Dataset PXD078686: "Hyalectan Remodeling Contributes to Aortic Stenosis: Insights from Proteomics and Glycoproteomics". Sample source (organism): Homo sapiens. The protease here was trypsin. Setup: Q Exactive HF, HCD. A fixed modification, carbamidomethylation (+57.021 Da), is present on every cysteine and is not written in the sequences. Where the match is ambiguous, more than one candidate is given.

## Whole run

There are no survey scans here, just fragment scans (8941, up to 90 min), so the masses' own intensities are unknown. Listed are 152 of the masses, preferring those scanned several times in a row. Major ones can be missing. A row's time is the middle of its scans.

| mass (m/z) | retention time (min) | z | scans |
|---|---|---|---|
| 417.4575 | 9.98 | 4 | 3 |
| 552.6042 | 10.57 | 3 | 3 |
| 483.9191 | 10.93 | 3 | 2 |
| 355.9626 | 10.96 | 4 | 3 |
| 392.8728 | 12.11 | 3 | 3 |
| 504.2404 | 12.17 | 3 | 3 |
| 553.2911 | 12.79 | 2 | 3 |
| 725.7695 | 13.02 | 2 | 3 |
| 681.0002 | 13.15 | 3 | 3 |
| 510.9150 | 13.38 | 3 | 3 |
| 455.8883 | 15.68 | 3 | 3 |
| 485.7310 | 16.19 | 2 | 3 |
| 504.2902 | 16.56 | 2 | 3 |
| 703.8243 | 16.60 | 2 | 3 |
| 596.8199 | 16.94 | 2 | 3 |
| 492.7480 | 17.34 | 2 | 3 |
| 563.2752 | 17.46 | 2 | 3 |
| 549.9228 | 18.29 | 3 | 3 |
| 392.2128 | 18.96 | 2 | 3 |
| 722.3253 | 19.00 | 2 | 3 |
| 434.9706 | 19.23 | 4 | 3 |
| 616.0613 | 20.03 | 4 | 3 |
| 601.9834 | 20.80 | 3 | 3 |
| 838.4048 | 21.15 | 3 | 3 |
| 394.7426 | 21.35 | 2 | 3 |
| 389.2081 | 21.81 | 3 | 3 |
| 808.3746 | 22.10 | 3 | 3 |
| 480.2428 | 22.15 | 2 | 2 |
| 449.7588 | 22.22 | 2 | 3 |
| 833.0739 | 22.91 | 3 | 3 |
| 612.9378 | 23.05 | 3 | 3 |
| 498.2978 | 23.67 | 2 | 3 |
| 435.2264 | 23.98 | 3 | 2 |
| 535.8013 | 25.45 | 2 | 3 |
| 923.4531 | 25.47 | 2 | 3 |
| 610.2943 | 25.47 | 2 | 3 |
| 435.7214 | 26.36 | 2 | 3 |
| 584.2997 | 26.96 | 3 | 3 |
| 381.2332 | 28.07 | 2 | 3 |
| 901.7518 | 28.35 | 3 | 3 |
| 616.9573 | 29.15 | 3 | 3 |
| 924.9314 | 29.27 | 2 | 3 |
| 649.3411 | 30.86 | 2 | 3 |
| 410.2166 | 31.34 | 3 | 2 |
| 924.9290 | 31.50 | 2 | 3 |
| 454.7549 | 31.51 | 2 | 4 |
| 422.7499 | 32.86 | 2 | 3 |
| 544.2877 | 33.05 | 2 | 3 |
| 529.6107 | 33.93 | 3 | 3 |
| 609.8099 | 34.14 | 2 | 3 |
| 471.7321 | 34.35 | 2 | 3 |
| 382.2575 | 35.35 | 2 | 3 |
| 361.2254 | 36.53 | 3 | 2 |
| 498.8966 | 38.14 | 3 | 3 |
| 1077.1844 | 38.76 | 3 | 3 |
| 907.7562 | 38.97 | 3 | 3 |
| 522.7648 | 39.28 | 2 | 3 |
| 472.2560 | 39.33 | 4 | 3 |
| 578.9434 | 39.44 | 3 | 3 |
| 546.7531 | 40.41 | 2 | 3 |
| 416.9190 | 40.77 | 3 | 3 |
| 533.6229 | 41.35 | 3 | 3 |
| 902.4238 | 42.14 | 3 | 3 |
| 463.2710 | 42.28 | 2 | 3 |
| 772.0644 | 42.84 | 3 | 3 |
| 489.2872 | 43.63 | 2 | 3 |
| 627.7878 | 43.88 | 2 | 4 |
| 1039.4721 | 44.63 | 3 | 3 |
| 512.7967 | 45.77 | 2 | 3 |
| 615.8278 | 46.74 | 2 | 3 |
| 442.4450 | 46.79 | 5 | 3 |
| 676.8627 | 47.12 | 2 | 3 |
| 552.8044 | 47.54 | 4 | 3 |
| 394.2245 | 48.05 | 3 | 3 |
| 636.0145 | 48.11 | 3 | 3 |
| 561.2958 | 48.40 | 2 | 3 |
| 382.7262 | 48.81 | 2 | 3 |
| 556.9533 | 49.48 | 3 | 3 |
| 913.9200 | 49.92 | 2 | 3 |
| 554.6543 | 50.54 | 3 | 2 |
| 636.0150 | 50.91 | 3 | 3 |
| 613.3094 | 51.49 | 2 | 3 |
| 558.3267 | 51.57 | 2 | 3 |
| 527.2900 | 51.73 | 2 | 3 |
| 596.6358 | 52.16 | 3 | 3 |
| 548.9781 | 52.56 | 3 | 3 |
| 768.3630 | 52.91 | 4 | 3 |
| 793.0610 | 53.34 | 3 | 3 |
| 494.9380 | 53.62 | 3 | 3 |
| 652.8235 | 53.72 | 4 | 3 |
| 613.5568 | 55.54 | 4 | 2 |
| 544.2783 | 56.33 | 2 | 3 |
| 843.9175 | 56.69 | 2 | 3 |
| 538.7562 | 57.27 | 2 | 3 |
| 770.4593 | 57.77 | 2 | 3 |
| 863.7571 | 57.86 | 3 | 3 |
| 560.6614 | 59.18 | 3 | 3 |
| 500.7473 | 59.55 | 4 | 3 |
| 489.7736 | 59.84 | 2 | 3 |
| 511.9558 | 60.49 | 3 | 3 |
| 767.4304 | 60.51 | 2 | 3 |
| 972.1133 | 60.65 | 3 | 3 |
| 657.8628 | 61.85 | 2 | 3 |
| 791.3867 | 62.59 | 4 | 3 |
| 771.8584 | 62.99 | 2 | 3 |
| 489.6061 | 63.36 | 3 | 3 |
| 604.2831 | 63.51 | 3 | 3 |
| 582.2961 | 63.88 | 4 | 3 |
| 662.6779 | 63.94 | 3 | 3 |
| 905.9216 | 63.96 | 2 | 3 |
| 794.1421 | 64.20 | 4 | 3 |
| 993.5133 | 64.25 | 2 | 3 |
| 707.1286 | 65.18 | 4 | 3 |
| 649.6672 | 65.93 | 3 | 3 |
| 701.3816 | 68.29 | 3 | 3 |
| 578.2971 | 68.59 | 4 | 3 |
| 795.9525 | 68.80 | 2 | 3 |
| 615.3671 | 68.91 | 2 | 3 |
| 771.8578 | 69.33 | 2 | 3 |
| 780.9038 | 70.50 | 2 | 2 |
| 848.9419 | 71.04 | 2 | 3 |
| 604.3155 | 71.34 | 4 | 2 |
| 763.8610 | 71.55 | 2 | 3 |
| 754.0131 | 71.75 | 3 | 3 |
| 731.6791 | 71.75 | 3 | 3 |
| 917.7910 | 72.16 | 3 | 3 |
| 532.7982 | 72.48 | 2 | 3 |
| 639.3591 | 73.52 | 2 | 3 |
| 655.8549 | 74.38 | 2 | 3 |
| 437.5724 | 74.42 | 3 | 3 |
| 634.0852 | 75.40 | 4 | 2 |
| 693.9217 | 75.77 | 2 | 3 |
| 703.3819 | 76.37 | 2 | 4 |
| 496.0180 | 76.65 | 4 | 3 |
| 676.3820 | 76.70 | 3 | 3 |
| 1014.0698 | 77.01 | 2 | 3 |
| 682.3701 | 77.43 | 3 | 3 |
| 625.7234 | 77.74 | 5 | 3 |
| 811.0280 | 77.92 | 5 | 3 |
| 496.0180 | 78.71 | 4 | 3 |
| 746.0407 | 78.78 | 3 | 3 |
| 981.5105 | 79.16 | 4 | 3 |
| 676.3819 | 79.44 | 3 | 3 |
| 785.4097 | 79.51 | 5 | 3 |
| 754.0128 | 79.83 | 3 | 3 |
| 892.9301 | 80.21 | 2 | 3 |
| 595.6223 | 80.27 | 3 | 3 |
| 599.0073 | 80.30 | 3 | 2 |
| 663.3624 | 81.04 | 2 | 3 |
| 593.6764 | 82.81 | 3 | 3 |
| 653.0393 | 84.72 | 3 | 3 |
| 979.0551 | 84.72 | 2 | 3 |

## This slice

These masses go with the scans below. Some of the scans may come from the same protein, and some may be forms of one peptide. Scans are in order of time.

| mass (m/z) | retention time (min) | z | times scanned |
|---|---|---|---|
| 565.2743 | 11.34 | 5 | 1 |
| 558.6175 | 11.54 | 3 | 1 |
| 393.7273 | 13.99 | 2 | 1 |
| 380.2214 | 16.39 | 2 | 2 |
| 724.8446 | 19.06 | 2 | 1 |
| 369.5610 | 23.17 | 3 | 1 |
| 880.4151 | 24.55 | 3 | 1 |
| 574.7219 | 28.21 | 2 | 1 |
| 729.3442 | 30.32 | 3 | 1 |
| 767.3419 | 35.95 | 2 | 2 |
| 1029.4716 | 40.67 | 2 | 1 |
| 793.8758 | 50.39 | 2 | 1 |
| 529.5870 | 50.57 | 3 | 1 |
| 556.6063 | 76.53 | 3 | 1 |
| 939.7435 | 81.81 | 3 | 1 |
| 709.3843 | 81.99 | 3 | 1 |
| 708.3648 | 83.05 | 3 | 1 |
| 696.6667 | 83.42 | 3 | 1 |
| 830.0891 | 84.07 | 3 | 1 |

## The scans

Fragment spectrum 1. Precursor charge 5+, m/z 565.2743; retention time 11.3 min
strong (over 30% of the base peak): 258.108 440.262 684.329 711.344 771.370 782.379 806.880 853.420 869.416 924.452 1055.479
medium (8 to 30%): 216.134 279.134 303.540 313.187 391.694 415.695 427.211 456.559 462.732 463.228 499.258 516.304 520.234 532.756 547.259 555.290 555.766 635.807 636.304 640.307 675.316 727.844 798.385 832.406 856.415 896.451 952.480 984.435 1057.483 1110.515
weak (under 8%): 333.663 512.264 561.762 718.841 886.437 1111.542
Plausible peptides: not identified

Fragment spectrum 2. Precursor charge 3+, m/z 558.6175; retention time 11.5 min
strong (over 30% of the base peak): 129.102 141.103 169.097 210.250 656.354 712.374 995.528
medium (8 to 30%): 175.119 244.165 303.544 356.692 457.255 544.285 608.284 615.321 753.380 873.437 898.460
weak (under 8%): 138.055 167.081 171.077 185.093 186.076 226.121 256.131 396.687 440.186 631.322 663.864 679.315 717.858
Plausible peptides:
- APASSQHPSVPASPQGR [high]
Source protein: Fibronectin type III domain-containing protein 1 (FNDC1, Q4ZHG4)
Peak annotations: 712.374 -> y(7) | 995.528 -> y(10) | 169.097 -> b(2) | 141.103 -> a(2) | 753.380 -> y(15)^2 | 615.321 -> y(6) | 544.285 -> y(5) | 457.255 -> y(4) | 356.692 -> y(7)^2 | 175.119 -> y(1) | 608.284 -> internal-PASSQH | 440.186 -> internal-SSQH | 717.858 -> y(14)^2 | 679.315 -> b(7) | 256.131 -> internal-PAS | 185.093 -> internal-PS | 167.081 -> internal-PS-H2O | 226.121 -> internal-PQ

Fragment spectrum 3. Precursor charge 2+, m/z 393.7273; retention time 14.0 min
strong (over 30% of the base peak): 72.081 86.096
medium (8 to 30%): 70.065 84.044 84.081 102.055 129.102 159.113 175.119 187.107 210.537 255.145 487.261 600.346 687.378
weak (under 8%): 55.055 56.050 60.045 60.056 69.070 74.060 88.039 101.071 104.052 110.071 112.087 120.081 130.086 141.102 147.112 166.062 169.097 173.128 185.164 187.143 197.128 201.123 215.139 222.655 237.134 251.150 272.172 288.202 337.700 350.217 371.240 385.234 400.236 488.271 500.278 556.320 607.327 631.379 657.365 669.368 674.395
Plausible peptides:
- VSLSQPR [high]
Source protein: Latent-transforming growth factor beta-binding protein 4 (LTBP4, Q8N2S1)
Peak annotations: 72.081 -> imm. V | 86.096 -> imm. L/I | 687.378 -> y(6) | 600.346 -> y(5) | 487.261 -> y(4) | 175.119 -> y(1) | 84.044 -> imm. Q-NH3 | 159.113 -> a(2) | 187.107 -> b(2) | 70.065 -> imm. P | 255.145 -> y(2)-NH3 | 272.172 -> y(2) | 173.128 -> internal-SL-CO | 201.123 -> internal-SL | 101.071 -> imm. Q | 112.087 -> imm. R-NH3 | 669.368 -> y(6)-H2O | 60.045 -> imm. S | 169.097 -> b(2)-H2O

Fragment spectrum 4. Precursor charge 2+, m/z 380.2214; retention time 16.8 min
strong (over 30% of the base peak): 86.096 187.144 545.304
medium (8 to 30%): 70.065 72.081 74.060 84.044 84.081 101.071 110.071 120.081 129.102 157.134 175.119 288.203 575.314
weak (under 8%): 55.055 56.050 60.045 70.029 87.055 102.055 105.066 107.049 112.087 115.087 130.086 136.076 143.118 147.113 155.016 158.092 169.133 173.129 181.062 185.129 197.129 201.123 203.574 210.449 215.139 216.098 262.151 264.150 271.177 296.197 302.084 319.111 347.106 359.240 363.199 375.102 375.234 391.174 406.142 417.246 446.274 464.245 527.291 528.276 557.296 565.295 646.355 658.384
Plausible peptides:
- LAAESLR [low]
- LAESLAR [very low]
Different peptides fit this precursor.
Source protein: Myosin-8 (MYH8, P13535), if the peptide is right
Peak annotations (first sequence): 86.096 -> imm. L/I | 175.119 -> y(1) | 288.203 -> y(2) | 84.044 -> imm. E-H2O | 575.314 -> y(5) | 157.134 -> a(2) | 60.045 -> imm. S | 646.355 -> y(6) | 185.129 -> b(2) | 375.234 -> y(3) | 158.092 -> y(1)-NH3 | 102.055 -> imm. E | 271.177 -> y(2)-NH3 | 112.087 -> imm. R-NH3

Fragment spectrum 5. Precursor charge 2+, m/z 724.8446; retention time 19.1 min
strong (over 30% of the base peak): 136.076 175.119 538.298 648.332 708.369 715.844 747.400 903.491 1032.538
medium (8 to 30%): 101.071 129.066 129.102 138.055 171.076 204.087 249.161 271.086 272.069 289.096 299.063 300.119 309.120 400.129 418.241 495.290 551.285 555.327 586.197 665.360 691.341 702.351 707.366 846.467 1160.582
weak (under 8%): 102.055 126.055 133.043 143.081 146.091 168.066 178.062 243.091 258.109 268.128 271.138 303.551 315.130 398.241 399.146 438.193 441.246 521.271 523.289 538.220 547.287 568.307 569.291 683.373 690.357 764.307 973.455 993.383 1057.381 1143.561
Plausible peptides:
- QCQEGVVTESGVR [high]
Source protein: BMP-binding endothelial regulator protein (BMPER, Q8N8U9)
Peak annotations: 747.400 -> y(7) | 903.491 -> y(9) | 715.844 -> precursor-H2O^2 | 175.119 -> y(1) | 1032.538 -> y(10) | 648.332 -> y(6) | 1160.582 -> y(11) | 272.069 -> b(2)-NH3 | 400.129 -> b(3)-NH3 | 418.241 -> y(4) | 289.096 -> b(2) | 846.467 -> y(8) | 101.071 -> a(1) | 586.197 -> b(5)-NH3 | 271.086 -> b(2)-H2O | 133.043 -> imm. C(cam) | 315.130 -> internal-QEG | 1143.561 -> y(11)-NH3 | 102.055 -> imm. E | 258.109 -> internal-QE | 547.287 -> y(5) | 399.146 -> b(3)-H2O

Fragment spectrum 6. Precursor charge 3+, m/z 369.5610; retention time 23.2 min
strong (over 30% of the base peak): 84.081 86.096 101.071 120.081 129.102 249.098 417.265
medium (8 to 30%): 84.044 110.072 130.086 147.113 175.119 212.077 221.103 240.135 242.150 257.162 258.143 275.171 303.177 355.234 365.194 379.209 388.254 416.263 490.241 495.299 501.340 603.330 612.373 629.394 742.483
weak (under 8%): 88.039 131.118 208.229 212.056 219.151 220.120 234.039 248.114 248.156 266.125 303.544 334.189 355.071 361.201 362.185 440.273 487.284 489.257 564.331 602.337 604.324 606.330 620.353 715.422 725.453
Plausible peptides:
- VQHIQLLQK [high]
Source protein: Fibrinogen alpha chain (FGA, P02671)
Peak annotations: 86.096 -> imm. L/I | 129.102 -> y(1)-H2O | 101.071 -> imm. Q | 84.081 -> imm. K-NH3 | 147.113 -> y(1) | 84.044 -> imm. Q-NH3 | 258.143 -> y(2)-NH3 | 365.194 -> b(3) | 110.072 -> imm. H | 257.162 -> y(2)-H2O | 130.086 -> y(1)-NH3 | 388.254 -> y(3) | 501.340 -> y(4) | 379.209 -> internal-QHI | 275.171 -> y(2) | 612.373 -> y(5)-NH3 | 742.483 -> y(6) | 629.394 -> y(5) | 355.234 -> internal-IQL | 606.330 -> b(5) | 440.273 -> y(7)^2 | 725.453 -> y(6)-NH3

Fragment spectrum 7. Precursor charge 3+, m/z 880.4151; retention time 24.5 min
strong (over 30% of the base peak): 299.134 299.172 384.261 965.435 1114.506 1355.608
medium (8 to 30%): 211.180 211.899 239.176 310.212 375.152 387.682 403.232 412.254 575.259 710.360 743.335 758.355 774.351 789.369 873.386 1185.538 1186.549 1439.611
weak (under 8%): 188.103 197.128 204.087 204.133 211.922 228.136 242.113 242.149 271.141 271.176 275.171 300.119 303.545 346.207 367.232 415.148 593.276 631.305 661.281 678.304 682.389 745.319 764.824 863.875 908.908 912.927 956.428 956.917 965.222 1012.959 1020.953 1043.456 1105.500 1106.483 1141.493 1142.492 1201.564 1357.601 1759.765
Plausible peptides:
- GLAGLP(+15.99)GQP(+15.99)GPP(+15.99)GHP(+15.99)GPP(+15.99)GEP(+15.99)GTDGAAGK [very low]
Source protein: Collagen alpha-1(XVI) chain (COL16A1, Q07092), if the peptide is right
Peak annotations: 965.435 -> y(21)^2 | 1114.506 -> y(24)^2 | 384.261 -> a(5) | 1355.608 -> y(15) | 299.134 -> internal-P(+15.99)GQ | 299.172 -> b(4) | 789.369 -> y(9) | 575.259 -> internal-P(+15.99)GPP(+15.99)GH | 403.232 -> y(5) | 1186.549 -> y(13) isotope | 412.254 -> b(5) | 1185.538 -> y(13) | 678.304 -> y(15)^2 | 271.176 -> a(4) | 275.171 -> y(3) | 908.908 -> y(20)^2 | 346.207 -> y(4) | 242.149 -> b(3) | 204.133 -> y(2) | 300.119 -> internal-P(+15.99)GE | 593.276 -> y(13)^2 | 956.428 -> y(21)-H2O^2 | 1020.953 -> y(22)-NH3^2 | 956.917 -> y(21)-NH3^2 | 1105.500 -> y(24)-H2O^2 | 1759.765 -> y(19) | 242.113 -> internal-QP(+15.99)

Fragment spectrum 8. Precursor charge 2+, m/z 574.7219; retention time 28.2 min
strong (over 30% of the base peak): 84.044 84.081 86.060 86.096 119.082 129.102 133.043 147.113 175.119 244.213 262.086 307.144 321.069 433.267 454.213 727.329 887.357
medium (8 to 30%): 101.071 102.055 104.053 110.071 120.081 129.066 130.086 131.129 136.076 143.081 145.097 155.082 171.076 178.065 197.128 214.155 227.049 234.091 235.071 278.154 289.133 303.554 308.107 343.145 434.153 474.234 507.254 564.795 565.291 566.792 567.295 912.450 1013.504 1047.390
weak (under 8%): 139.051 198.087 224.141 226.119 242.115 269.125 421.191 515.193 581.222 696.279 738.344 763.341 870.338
Plausible peptides:
- TCCCLFCK [high]
Source protein: Collagen alpha-6(VI) chain (COL6A6, A6NMZ7)
Peak annotations: 307.144 -> y(2) | 86.096 -> imm. L/I | 887.357 -> y(6) | 454.213 -> y(3) | 133.043 -> imm. C(cam) | 129.102 -> y(1)-H2O | 147.113 -> y(1) | 84.081 -> imm. K-NH3 | 727.329 -> y(5) | 262.086 -> b(2) | 434.153 -> internal-CCL | 120.081 -> imm. F | 567.295 -> y(4) | 130.086 -> y(1)-NH3 | 234.091 -> a(2) | 289.133 -> y(2)-H2O | 1047.390 -> y(7) | 581.222 -> internal-CCLF | 421.191 -> internal-CLF | 870.338 -> y(6)-NH3

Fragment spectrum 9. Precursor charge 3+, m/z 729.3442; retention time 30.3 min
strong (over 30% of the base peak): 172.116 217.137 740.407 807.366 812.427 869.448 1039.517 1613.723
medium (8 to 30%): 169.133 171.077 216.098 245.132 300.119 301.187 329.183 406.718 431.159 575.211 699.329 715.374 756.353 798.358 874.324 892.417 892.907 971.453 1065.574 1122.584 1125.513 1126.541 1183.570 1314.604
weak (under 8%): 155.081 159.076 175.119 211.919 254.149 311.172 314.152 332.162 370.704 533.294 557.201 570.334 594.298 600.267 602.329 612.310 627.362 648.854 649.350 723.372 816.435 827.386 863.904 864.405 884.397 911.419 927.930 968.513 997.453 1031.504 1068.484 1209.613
Plausible peptides:
- MISAGLP(+15.99)GEMGSP(+15.99)GEP(+15.99)GPP(+15.99)GRK [medium]
Source protein: Collagen alpha-6(VI) chain (COL6A6, A6NMZ7), if the peptide is right
Peak annotations: 217.137 -> a(2) | 807.366 -> y(16)^2 | 869.448 -> y(8) | 740.407 -> y(7) | 1039.517 -> y(10) | 1613.723 -> y(16) | 300.119 -> internal-P(+15.99)GE | 1183.570 -> y(12) | 216.098 -> internal-SAG | 245.132 -> b(2) | 971.453 -> y(20)^2 | 798.358 -> y(16)-H2O^2 | 1314.604 -> y(13) | 575.211 -> internal-P(+15.99)GEMGS | 171.077 -> internal-P(+15.99)G | 1126.541 -> y(11) | 329.183 -> internal-ISAG | 892.417 -> y(18)^2 | 431.159 -> internal-P(+15.99)GEM | 570.334 -> y(5) | 594.298 -> internal-P(+15.99)GPP(+15.99)GR | 155.081 -> internal-GP | 314.152 -> b(3)-H2O | 332.162 -> b(3) | 927.930 -> y(19)^2 | 864.405 -> y(17)^2 isotope | 159.076 -> internal-SA | 370.704 -> y(7)^2 | 723.372 -> y(7)-NH3 | 863.904 -> y(17)^2 | 627.362 -> y(6)

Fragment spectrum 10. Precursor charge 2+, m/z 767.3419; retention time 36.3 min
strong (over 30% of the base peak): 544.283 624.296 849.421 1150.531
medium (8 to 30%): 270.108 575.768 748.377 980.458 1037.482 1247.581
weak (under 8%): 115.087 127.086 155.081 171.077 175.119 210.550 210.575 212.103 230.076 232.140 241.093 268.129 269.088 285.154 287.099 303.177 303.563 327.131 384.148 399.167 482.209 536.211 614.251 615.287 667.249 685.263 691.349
Plausible peptides: no peptide assigned

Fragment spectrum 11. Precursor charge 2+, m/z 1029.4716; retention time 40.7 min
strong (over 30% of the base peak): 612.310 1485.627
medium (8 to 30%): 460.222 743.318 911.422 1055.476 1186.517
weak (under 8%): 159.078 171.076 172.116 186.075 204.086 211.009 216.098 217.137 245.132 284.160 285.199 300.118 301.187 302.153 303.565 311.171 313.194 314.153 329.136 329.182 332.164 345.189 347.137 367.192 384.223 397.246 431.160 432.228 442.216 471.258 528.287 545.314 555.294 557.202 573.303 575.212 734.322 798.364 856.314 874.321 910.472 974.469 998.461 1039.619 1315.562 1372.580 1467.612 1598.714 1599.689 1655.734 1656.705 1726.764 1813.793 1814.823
Plausible peptides:
- MISAGLP(+15.99)GEMGSP(+15.99)GEP(+15.99)GPP(+15.99)GR [medium]
Source protein: Collagen alpha-6(VI) chain (COL6A6, A6NMZ7), if the peptide is right
Peak annotations: 1485.627 -> y(15) | 612.310 -> y(6) | 911.422 -> y(9) | 1055.476 -> y(11) | 460.222 -> b(5) | 743.318 -> y(15)^2 | 1186.517 -> y(12) | 329.182 -> internal-ISAG | 1655.734 -> y(17) | 217.137 -> a(2) | 442.216 -> b(5)-H2O | 545.314 -> a(6) | 1372.580 -> y(14) | 216.098 -> internal-SAG | 300.118 -> internal-P(+15.99)GE | 998.461 -> y(10) | 575.212 -> internal-P(+15.99)GEMGS | 245.132 -> b(2) | 573.303 -> b(6) | 555.294 -> b(6)-H2O | 171.076 -> internal-P(+15.99)G | 431.160 -> internal-P(+15.99)GEM | 1813.793 -> y(19) | 432.228 -> a(5) | 332.164 -> b(3) | 1467.612 -> y(15)-H2O | 314.153 -> b(3)-H2O | 284.160 -> internal-GLP(+15.99) | 1598.714 -> y(16) | 345.189 -> y(3) | 159.078 -> internal-SA | 1315.562 -> y(13) | 1726.764 -> y(18)

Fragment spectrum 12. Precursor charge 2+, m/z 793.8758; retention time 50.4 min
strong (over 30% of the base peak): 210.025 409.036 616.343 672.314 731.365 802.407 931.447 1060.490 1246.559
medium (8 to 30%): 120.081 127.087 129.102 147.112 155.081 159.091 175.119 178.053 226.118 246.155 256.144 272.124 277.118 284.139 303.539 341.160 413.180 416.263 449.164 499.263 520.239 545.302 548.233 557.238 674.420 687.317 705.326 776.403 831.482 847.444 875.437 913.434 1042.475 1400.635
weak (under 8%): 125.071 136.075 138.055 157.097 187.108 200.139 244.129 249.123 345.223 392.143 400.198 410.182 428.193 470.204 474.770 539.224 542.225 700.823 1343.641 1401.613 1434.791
Plausible peptides:
- VSGPWEEADAEAVAR [high]
Source protein: Latent-transforming growth factor beta-binding protein 4 (LTBP4, Q8N2S1)
Peak annotations: 931.447 -> y(9) | 1060.490 -> y(10) | 802.407 -> y(8) | 616.343 -> y(6) | 731.365 -> y(7) | 672.314 -> y(12)^2 | 1246.559 -> y(11) | 284.139 -> internal-PW | 256.144 -> internal-PW-CO | 416.263 -> y(4) | 155.081 -> internal-GP | 175.119 -> y(1) | 1042.475 -> y(10)-H2O | 272.124 -> internal-AEA | 413.180 -> internal-PWE | 159.091 -> imm. W | 127.087 -> internal-GP-CO | 246.155 -> y(2) | 545.302 -> y(5) | 1400.635 -> y(13) | 341.160 -> internal-GPW | 913.434 -> y(9)-H2O | 226.118 -> b(3)-H2O | 470.204 -> internal-GPWE | 700.823 -> y(13)^2 | 345.223 -> y(3) | 187.108 -> b(2) | 542.225 -> internal-PWEE | 1343.641 -> y(12) | 428.193 -> internal-SGPW | 244.129 -> b(3)

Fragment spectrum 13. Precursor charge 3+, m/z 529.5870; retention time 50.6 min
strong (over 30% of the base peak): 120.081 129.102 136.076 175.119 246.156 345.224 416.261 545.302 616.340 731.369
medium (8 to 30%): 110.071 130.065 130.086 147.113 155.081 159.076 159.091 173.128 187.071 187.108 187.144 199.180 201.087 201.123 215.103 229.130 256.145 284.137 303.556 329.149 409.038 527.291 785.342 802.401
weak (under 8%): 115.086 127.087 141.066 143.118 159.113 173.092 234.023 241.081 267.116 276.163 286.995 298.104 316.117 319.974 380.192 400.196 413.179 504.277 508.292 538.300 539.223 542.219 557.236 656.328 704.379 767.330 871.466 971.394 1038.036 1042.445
Same neutral mass as scan 12, at another charge and at about the same time. The peaks in common include that scan's y(1), y(2), y(3), y(4), y(5), y(6), y(7) and y(8).
Plausible peptides:
- VSGPWEEADAEAVAR [high]
Source protein: Latent-transforming growth factor beta-binding protein 4 (LTBP4, Q8N2S1)
Peak annotations: 416.261 -> y(4) | 545.302 -> y(5) | 345.224 -> y(3) | 175.119 -> y(1) | 616.340 -> y(6) | 731.369 -> y(7) | 246.156 -> y(2) | 187.108 -> b(2) | 802.401 -> y(8) | 187.071 -> internal-AD | 159.076 -> internal-AD-CO | 201.087 -> internal-EA | 256.145 -> internal-PW-CO | 155.081 -> internal-GP | 159.091 -> imm. W | 229.130 -> y(2)-NH3 | 785.342 -> b(7) | 284.137 -> internal-PW | 527.291 -> y(5)-H2O | 173.092 -> internal-EA-CO | 127.087 -> internal-GP-CO | 767.330 -> b(7)-H2O | 159.113 -> a(2) | 1042.445 -> b(10) | 413.179 -> internal-PWE

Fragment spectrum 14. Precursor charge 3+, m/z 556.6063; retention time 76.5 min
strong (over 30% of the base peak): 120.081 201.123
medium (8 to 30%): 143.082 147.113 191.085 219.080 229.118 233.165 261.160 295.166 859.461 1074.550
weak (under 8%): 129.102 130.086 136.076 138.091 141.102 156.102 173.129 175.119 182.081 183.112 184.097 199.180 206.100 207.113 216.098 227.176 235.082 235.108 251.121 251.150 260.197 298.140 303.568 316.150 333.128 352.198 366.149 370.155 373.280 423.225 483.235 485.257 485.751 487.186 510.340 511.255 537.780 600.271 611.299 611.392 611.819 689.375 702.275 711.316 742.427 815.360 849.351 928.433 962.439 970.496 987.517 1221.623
Plausible peptides:
- DLSMFSQN(+0.98)MTHIIK with an M+2 precursor [medium]
- DLSMFSQ(+0.98)NMTHIIK with an M+2 precursor [very low]
Source protein: Collagen alpha-6(VI) chain (COL6A6, A6NMZ7)
Peak annotations (first sequence): 201.123 -> a(2) | 120.081 -> imm. F | 191.085 -> internal-SM-CO | 219.080 -> internal-SM | 229.118 -> b(2) | 147.113 -> y(1) | 129.102 -> y(1)-H2O | 298.140 -> b(3)-H2O | 260.197 -> y(2) | 742.427 -> y(6) | 510.340 -> y(4) | 130.086 -> y(1)-NH3 | 207.113 -> internal-FS-CO | 316.150 -> b(3) | 235.108 -> internal-FS | 611.392 -> y(5) | 373.280 -> y(3) | 251.150 -> internal-HI | 352.198 -> internal-THI | 227.176 -> internal-II | 216.098 -> internal-SQ | 366.149 -> internal-SMF | 370.155 -> internal-MTH | 199.180 -> internal-II-CO | 483.235 -> internal-MTHI

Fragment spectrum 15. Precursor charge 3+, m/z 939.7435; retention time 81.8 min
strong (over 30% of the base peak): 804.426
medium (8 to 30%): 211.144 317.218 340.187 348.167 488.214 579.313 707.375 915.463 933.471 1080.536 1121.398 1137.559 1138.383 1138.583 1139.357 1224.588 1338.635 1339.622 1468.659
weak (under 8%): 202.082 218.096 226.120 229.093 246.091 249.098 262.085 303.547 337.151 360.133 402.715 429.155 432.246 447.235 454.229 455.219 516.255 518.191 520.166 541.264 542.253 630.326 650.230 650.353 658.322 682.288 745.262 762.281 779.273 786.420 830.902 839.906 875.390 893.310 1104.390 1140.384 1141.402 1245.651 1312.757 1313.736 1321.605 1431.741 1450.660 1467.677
Plausible peptides: no confident match

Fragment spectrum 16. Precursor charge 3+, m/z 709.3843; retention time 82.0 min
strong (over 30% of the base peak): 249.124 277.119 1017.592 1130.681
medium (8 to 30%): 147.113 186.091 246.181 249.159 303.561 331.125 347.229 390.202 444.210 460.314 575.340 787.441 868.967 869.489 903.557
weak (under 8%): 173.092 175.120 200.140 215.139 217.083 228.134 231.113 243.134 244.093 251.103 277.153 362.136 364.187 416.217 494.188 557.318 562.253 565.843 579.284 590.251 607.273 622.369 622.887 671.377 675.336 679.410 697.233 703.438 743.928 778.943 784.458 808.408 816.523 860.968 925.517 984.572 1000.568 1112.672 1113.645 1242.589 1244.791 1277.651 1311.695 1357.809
Plausible peptides:
- FEIYSENILNSLKDITVK [high]
Source protein: Collagen alpha-6(VI) chain (COL6A6, A6NMZ7)
Peak annotations: 277.119 -> b(2) | 249.124 -> a(2) | 1130.681 -> y(10) | 1017.592 -> y(9) | 787.441 -> y(14)^2 | 331.125 -> internal-SEN | 249.159 -> internal-IY-CO | 147.113 -> y(1) | 347.229 -> y(3) | 903.557 -> y(8) | 390.202 -> b(3) | 246.181 -> y(2) | 575.340 -> y(5) | 460.314 -> y(4) | 444.210 -> internal-SENI | 217.083 -> internal-SE | 494.188 -> internal-YSEN | 703.438 -> y(6) | 1357.809 -> y(12) | 277.153 -> internal-IY | 243.134 -> internal-EI | 925.517 -> y(16)^2 | 215.139 -> internal-IT | 816.523 -> y(7) | 200.140 -> internal-NI-CO | 679.410 -> y(12)^2 | 244.093 -> internal-EN | 251.103 -> internal-YS | 228.134 -> internal-NI | 1000.568 -> y(9)-NH3 | 743.928 -> y(13)^2 | 1113.645 -> y(10)-NH3 | 1112.672 -> y(10)-H2O | 565.843 -> y(10)^2 | 364.187 -> internal-IYS

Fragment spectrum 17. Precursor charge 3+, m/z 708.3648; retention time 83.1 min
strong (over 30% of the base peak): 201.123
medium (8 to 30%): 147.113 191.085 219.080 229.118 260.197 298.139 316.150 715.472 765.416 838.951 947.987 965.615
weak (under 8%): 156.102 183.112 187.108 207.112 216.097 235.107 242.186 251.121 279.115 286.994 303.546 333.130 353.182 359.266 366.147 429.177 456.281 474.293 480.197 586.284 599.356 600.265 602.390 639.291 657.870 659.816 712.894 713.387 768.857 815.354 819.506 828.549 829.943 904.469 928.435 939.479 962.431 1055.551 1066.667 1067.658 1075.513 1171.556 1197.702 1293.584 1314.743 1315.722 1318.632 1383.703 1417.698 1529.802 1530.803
Plausible peptides:
- DLSMFSQN(+0.98)MTHIIKDVIK with an M+2 precursor [medium]
- DLSMFSQ(+0.98)NMTHIIKDVIK with an M+2 precursor [very low]
Source protein: Collagen alpha-6(VI) chain (COL6A6, A6NMZ7)
Peak annotations (first sequence): 201.123 -> a(2) | 229.118 -> b(2) | 298.139 -> b(3)-H2O | 316.150 -> b(3) | 147.113 -> y(1) | 260.197 -> y(2) | 191.085 -> internal-SM-CO | 715.472 -> y(6) | 219.080 -> internal-SM | 965.615 -> y(8) | 474.293 -> y(4) | 359.266 -> y(3) | 828.549 -> y(7) | 1066.667 -> y(9) | 602.390 -> y(5) | 251.121 -> internal-MF-CO | 456.281 -> y(4)-H2O | 366.147 -> internal-SMF | 1197.702 -> y(10) | 429.177 -> b(4)-H2O | 235.107 -> internal-FS | 216.097 -> internal-SQ | 279.115 -> internal-MF | 207.112 -> internal-FS-CO | 599.356 -> y(10)^2 | 242.186 -> y(2)-H2O

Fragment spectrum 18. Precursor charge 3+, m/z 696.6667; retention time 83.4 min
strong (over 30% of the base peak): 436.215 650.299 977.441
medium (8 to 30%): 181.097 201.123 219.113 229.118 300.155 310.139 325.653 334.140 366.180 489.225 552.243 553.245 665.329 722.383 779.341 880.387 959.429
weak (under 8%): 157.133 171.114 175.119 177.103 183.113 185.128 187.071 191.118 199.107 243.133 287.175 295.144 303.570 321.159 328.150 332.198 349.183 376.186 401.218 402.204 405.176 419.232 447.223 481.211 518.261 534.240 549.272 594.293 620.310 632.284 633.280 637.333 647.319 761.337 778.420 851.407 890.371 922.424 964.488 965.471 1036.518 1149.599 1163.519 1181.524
Plausible peptides:
- LDAFFALEGFPTEPN(+0.98)SSSR with an M+2 precursor [fairly high]
Source protein: Extracellular superoxide dismutase [Cu-Zn] (SOD3, P08294)
Peak annotations: 436.215 -> y(4) | 229.118 -> b(2) | 300.155 -> b(3) | 553.245 -> y(10)-NH3^2 | 310.139 -> internal-PTE-H2O | 366.180 -> internal-AFF | 334.140 -> internal-DAF | 665.329 -> b(6) | 201.123 -> a(2) | 419.232 -> a(4) | 175.119 -> y(1) | 328.150 -> internal-PTE | 447.223 -> b(4) | 481.211 -> internal-DAFF | 349.183 -> y(3) | 332.198 -> internal-FAL | 637.333 -> a(6) | 647.319 -> b(6)-H2O | 778.420 -> b(7) | 594.293 -> b(5)

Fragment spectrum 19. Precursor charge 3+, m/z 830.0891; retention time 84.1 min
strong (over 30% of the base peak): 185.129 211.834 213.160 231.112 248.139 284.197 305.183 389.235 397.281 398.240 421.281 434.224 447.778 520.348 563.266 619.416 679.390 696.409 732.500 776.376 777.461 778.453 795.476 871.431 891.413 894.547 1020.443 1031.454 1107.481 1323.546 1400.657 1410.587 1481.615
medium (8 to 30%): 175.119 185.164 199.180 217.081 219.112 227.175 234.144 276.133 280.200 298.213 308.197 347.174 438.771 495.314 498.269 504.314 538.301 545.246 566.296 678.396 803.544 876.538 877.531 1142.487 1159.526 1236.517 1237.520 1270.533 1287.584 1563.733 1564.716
Plausible peptides:
- QFPPILVVLASSESEDNVEEASK [high]
Source protein: Collagen alpha-6(VI) chain (COL6A6, A6NMZ7)
Peak annotations: 795.476 -> b(7) | 1107.481 -> y(10) | 185.129 -> internal-LA | 284.197 -> internal-VLA | 696.409 -> b(6) | 563.266 -> y(5) | 894.547 -> b(8) | 619.416 -> internal-PPILVV | 1410.587 -> y(13) | 520.348 -> internal-PPILV | 1323.546 -> y(12) | 248.139 -> a(2) | 891.413 -> y(8) | 305.183 -> y(3) | 213.160 -> internal-LV | 434.224 -> y(4) | 421.281 -> internal-PPIL | 776.376 -> y(7) | 1020.443 -> y(9) | 778.453 -> b(7)-NH3 | 777.461 -> b(7)-H2O | 679.390 -> b(6)-NH3 | 1481.615 -> y(14) | 877.531 -> b(8)-NH3 | 308.197 -> internal-PPI | 234.144 -> y(2) | 1237.520 -> y(11) isotope | 227.175 -> internal-IL | 1236.517 -> y(11) | 566.296 -> b(5)-NH3 | 276.133 -> b(2) | 217.081 -> internal-SE | 876.538 -> b(8)-H2O | 678.396 -> b(6)-H2O | 199.180 -> internal-IL-CO | 185.164 -> internal-LV-CO

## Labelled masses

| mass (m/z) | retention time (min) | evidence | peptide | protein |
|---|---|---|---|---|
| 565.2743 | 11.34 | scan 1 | unlabelled | - |
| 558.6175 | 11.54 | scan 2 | APASSQHPSVPASPQGR | FNDC1 |
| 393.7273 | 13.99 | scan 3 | VSLSQPR | LTBP4 |
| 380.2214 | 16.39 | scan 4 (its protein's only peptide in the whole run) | LAAESLR (only a guess) | MYH8, if the peptide is right (rests on one peptide) |
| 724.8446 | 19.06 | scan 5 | QCQEGVVTESGVR | BMPER |
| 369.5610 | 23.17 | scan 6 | VQHIQLLQK | FGA |
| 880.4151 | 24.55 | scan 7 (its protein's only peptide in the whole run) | GLAGLP(+15.99)GQP(+15.99)GPP(+15.99)GHP(+15.99)GPP(+15.99)GEP(+15.99)GTDGAAGK (only a guess) | COL16A1, if the peptide is right (rests on one peptide) |
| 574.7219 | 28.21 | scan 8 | TCCCLFCK | COL6A6 |
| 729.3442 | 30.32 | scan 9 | MISAGLP(+15.99)GEMGSP(+15.99)GEP(+15.99)GPP(+15.99)GRK (uncertain) | COL6A6, if the peptide is right |
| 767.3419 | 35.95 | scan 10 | unlabelled | - |
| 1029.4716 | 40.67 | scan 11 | MISAGLP(+15.99)GEMGSP(+15.99)GEP(+15.99)GPP(+15.99)GR (uncertain) | COL6A6, if the peptide is right |
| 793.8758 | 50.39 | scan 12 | VSGPWEEADAEAVAR | LTBP4 |
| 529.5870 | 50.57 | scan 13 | VSGPWEEADAEAVAR | LTBP4 |
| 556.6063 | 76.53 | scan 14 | DLSMFSQN(+0.98)MTHIIK with an M+2 precursor (uncertain) | COL6A6 |
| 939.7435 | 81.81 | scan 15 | unlabelled | - |
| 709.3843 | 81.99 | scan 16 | FEIYSENILNSLKDITVK | COL6A6 |
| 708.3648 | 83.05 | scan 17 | DLSMFSQN(+0.98)MTHIIKDVIK with an M+2 precursor (uncertain) | COL6A6 |
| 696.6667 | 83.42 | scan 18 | LDAFFALEGFPTEPN(+0.98)SSSR with an M+2 precursor | SOD3 |
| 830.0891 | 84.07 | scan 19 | QFPPILVVLASSESEDNVEEASK | COL6A6 |

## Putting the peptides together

- Scans 3, 12 and 13: 2 peptides of Latent-transforming growth factor beta-binding protein 4 (LTBP4, Q8N2S1). These scans cover residues 240-254 and 486-492 of its 1624 residues.
- Scans 8, 14, 16, 17 and 19: 5 peptides of Collagen alpha-6(VI) chain (COL6A6, A6NMZ7). These scans cover residues 130-152, 191-208, 1254-1271 and 1382-1389 of its 2263 residues. Scans 9 and 11 may belong here too.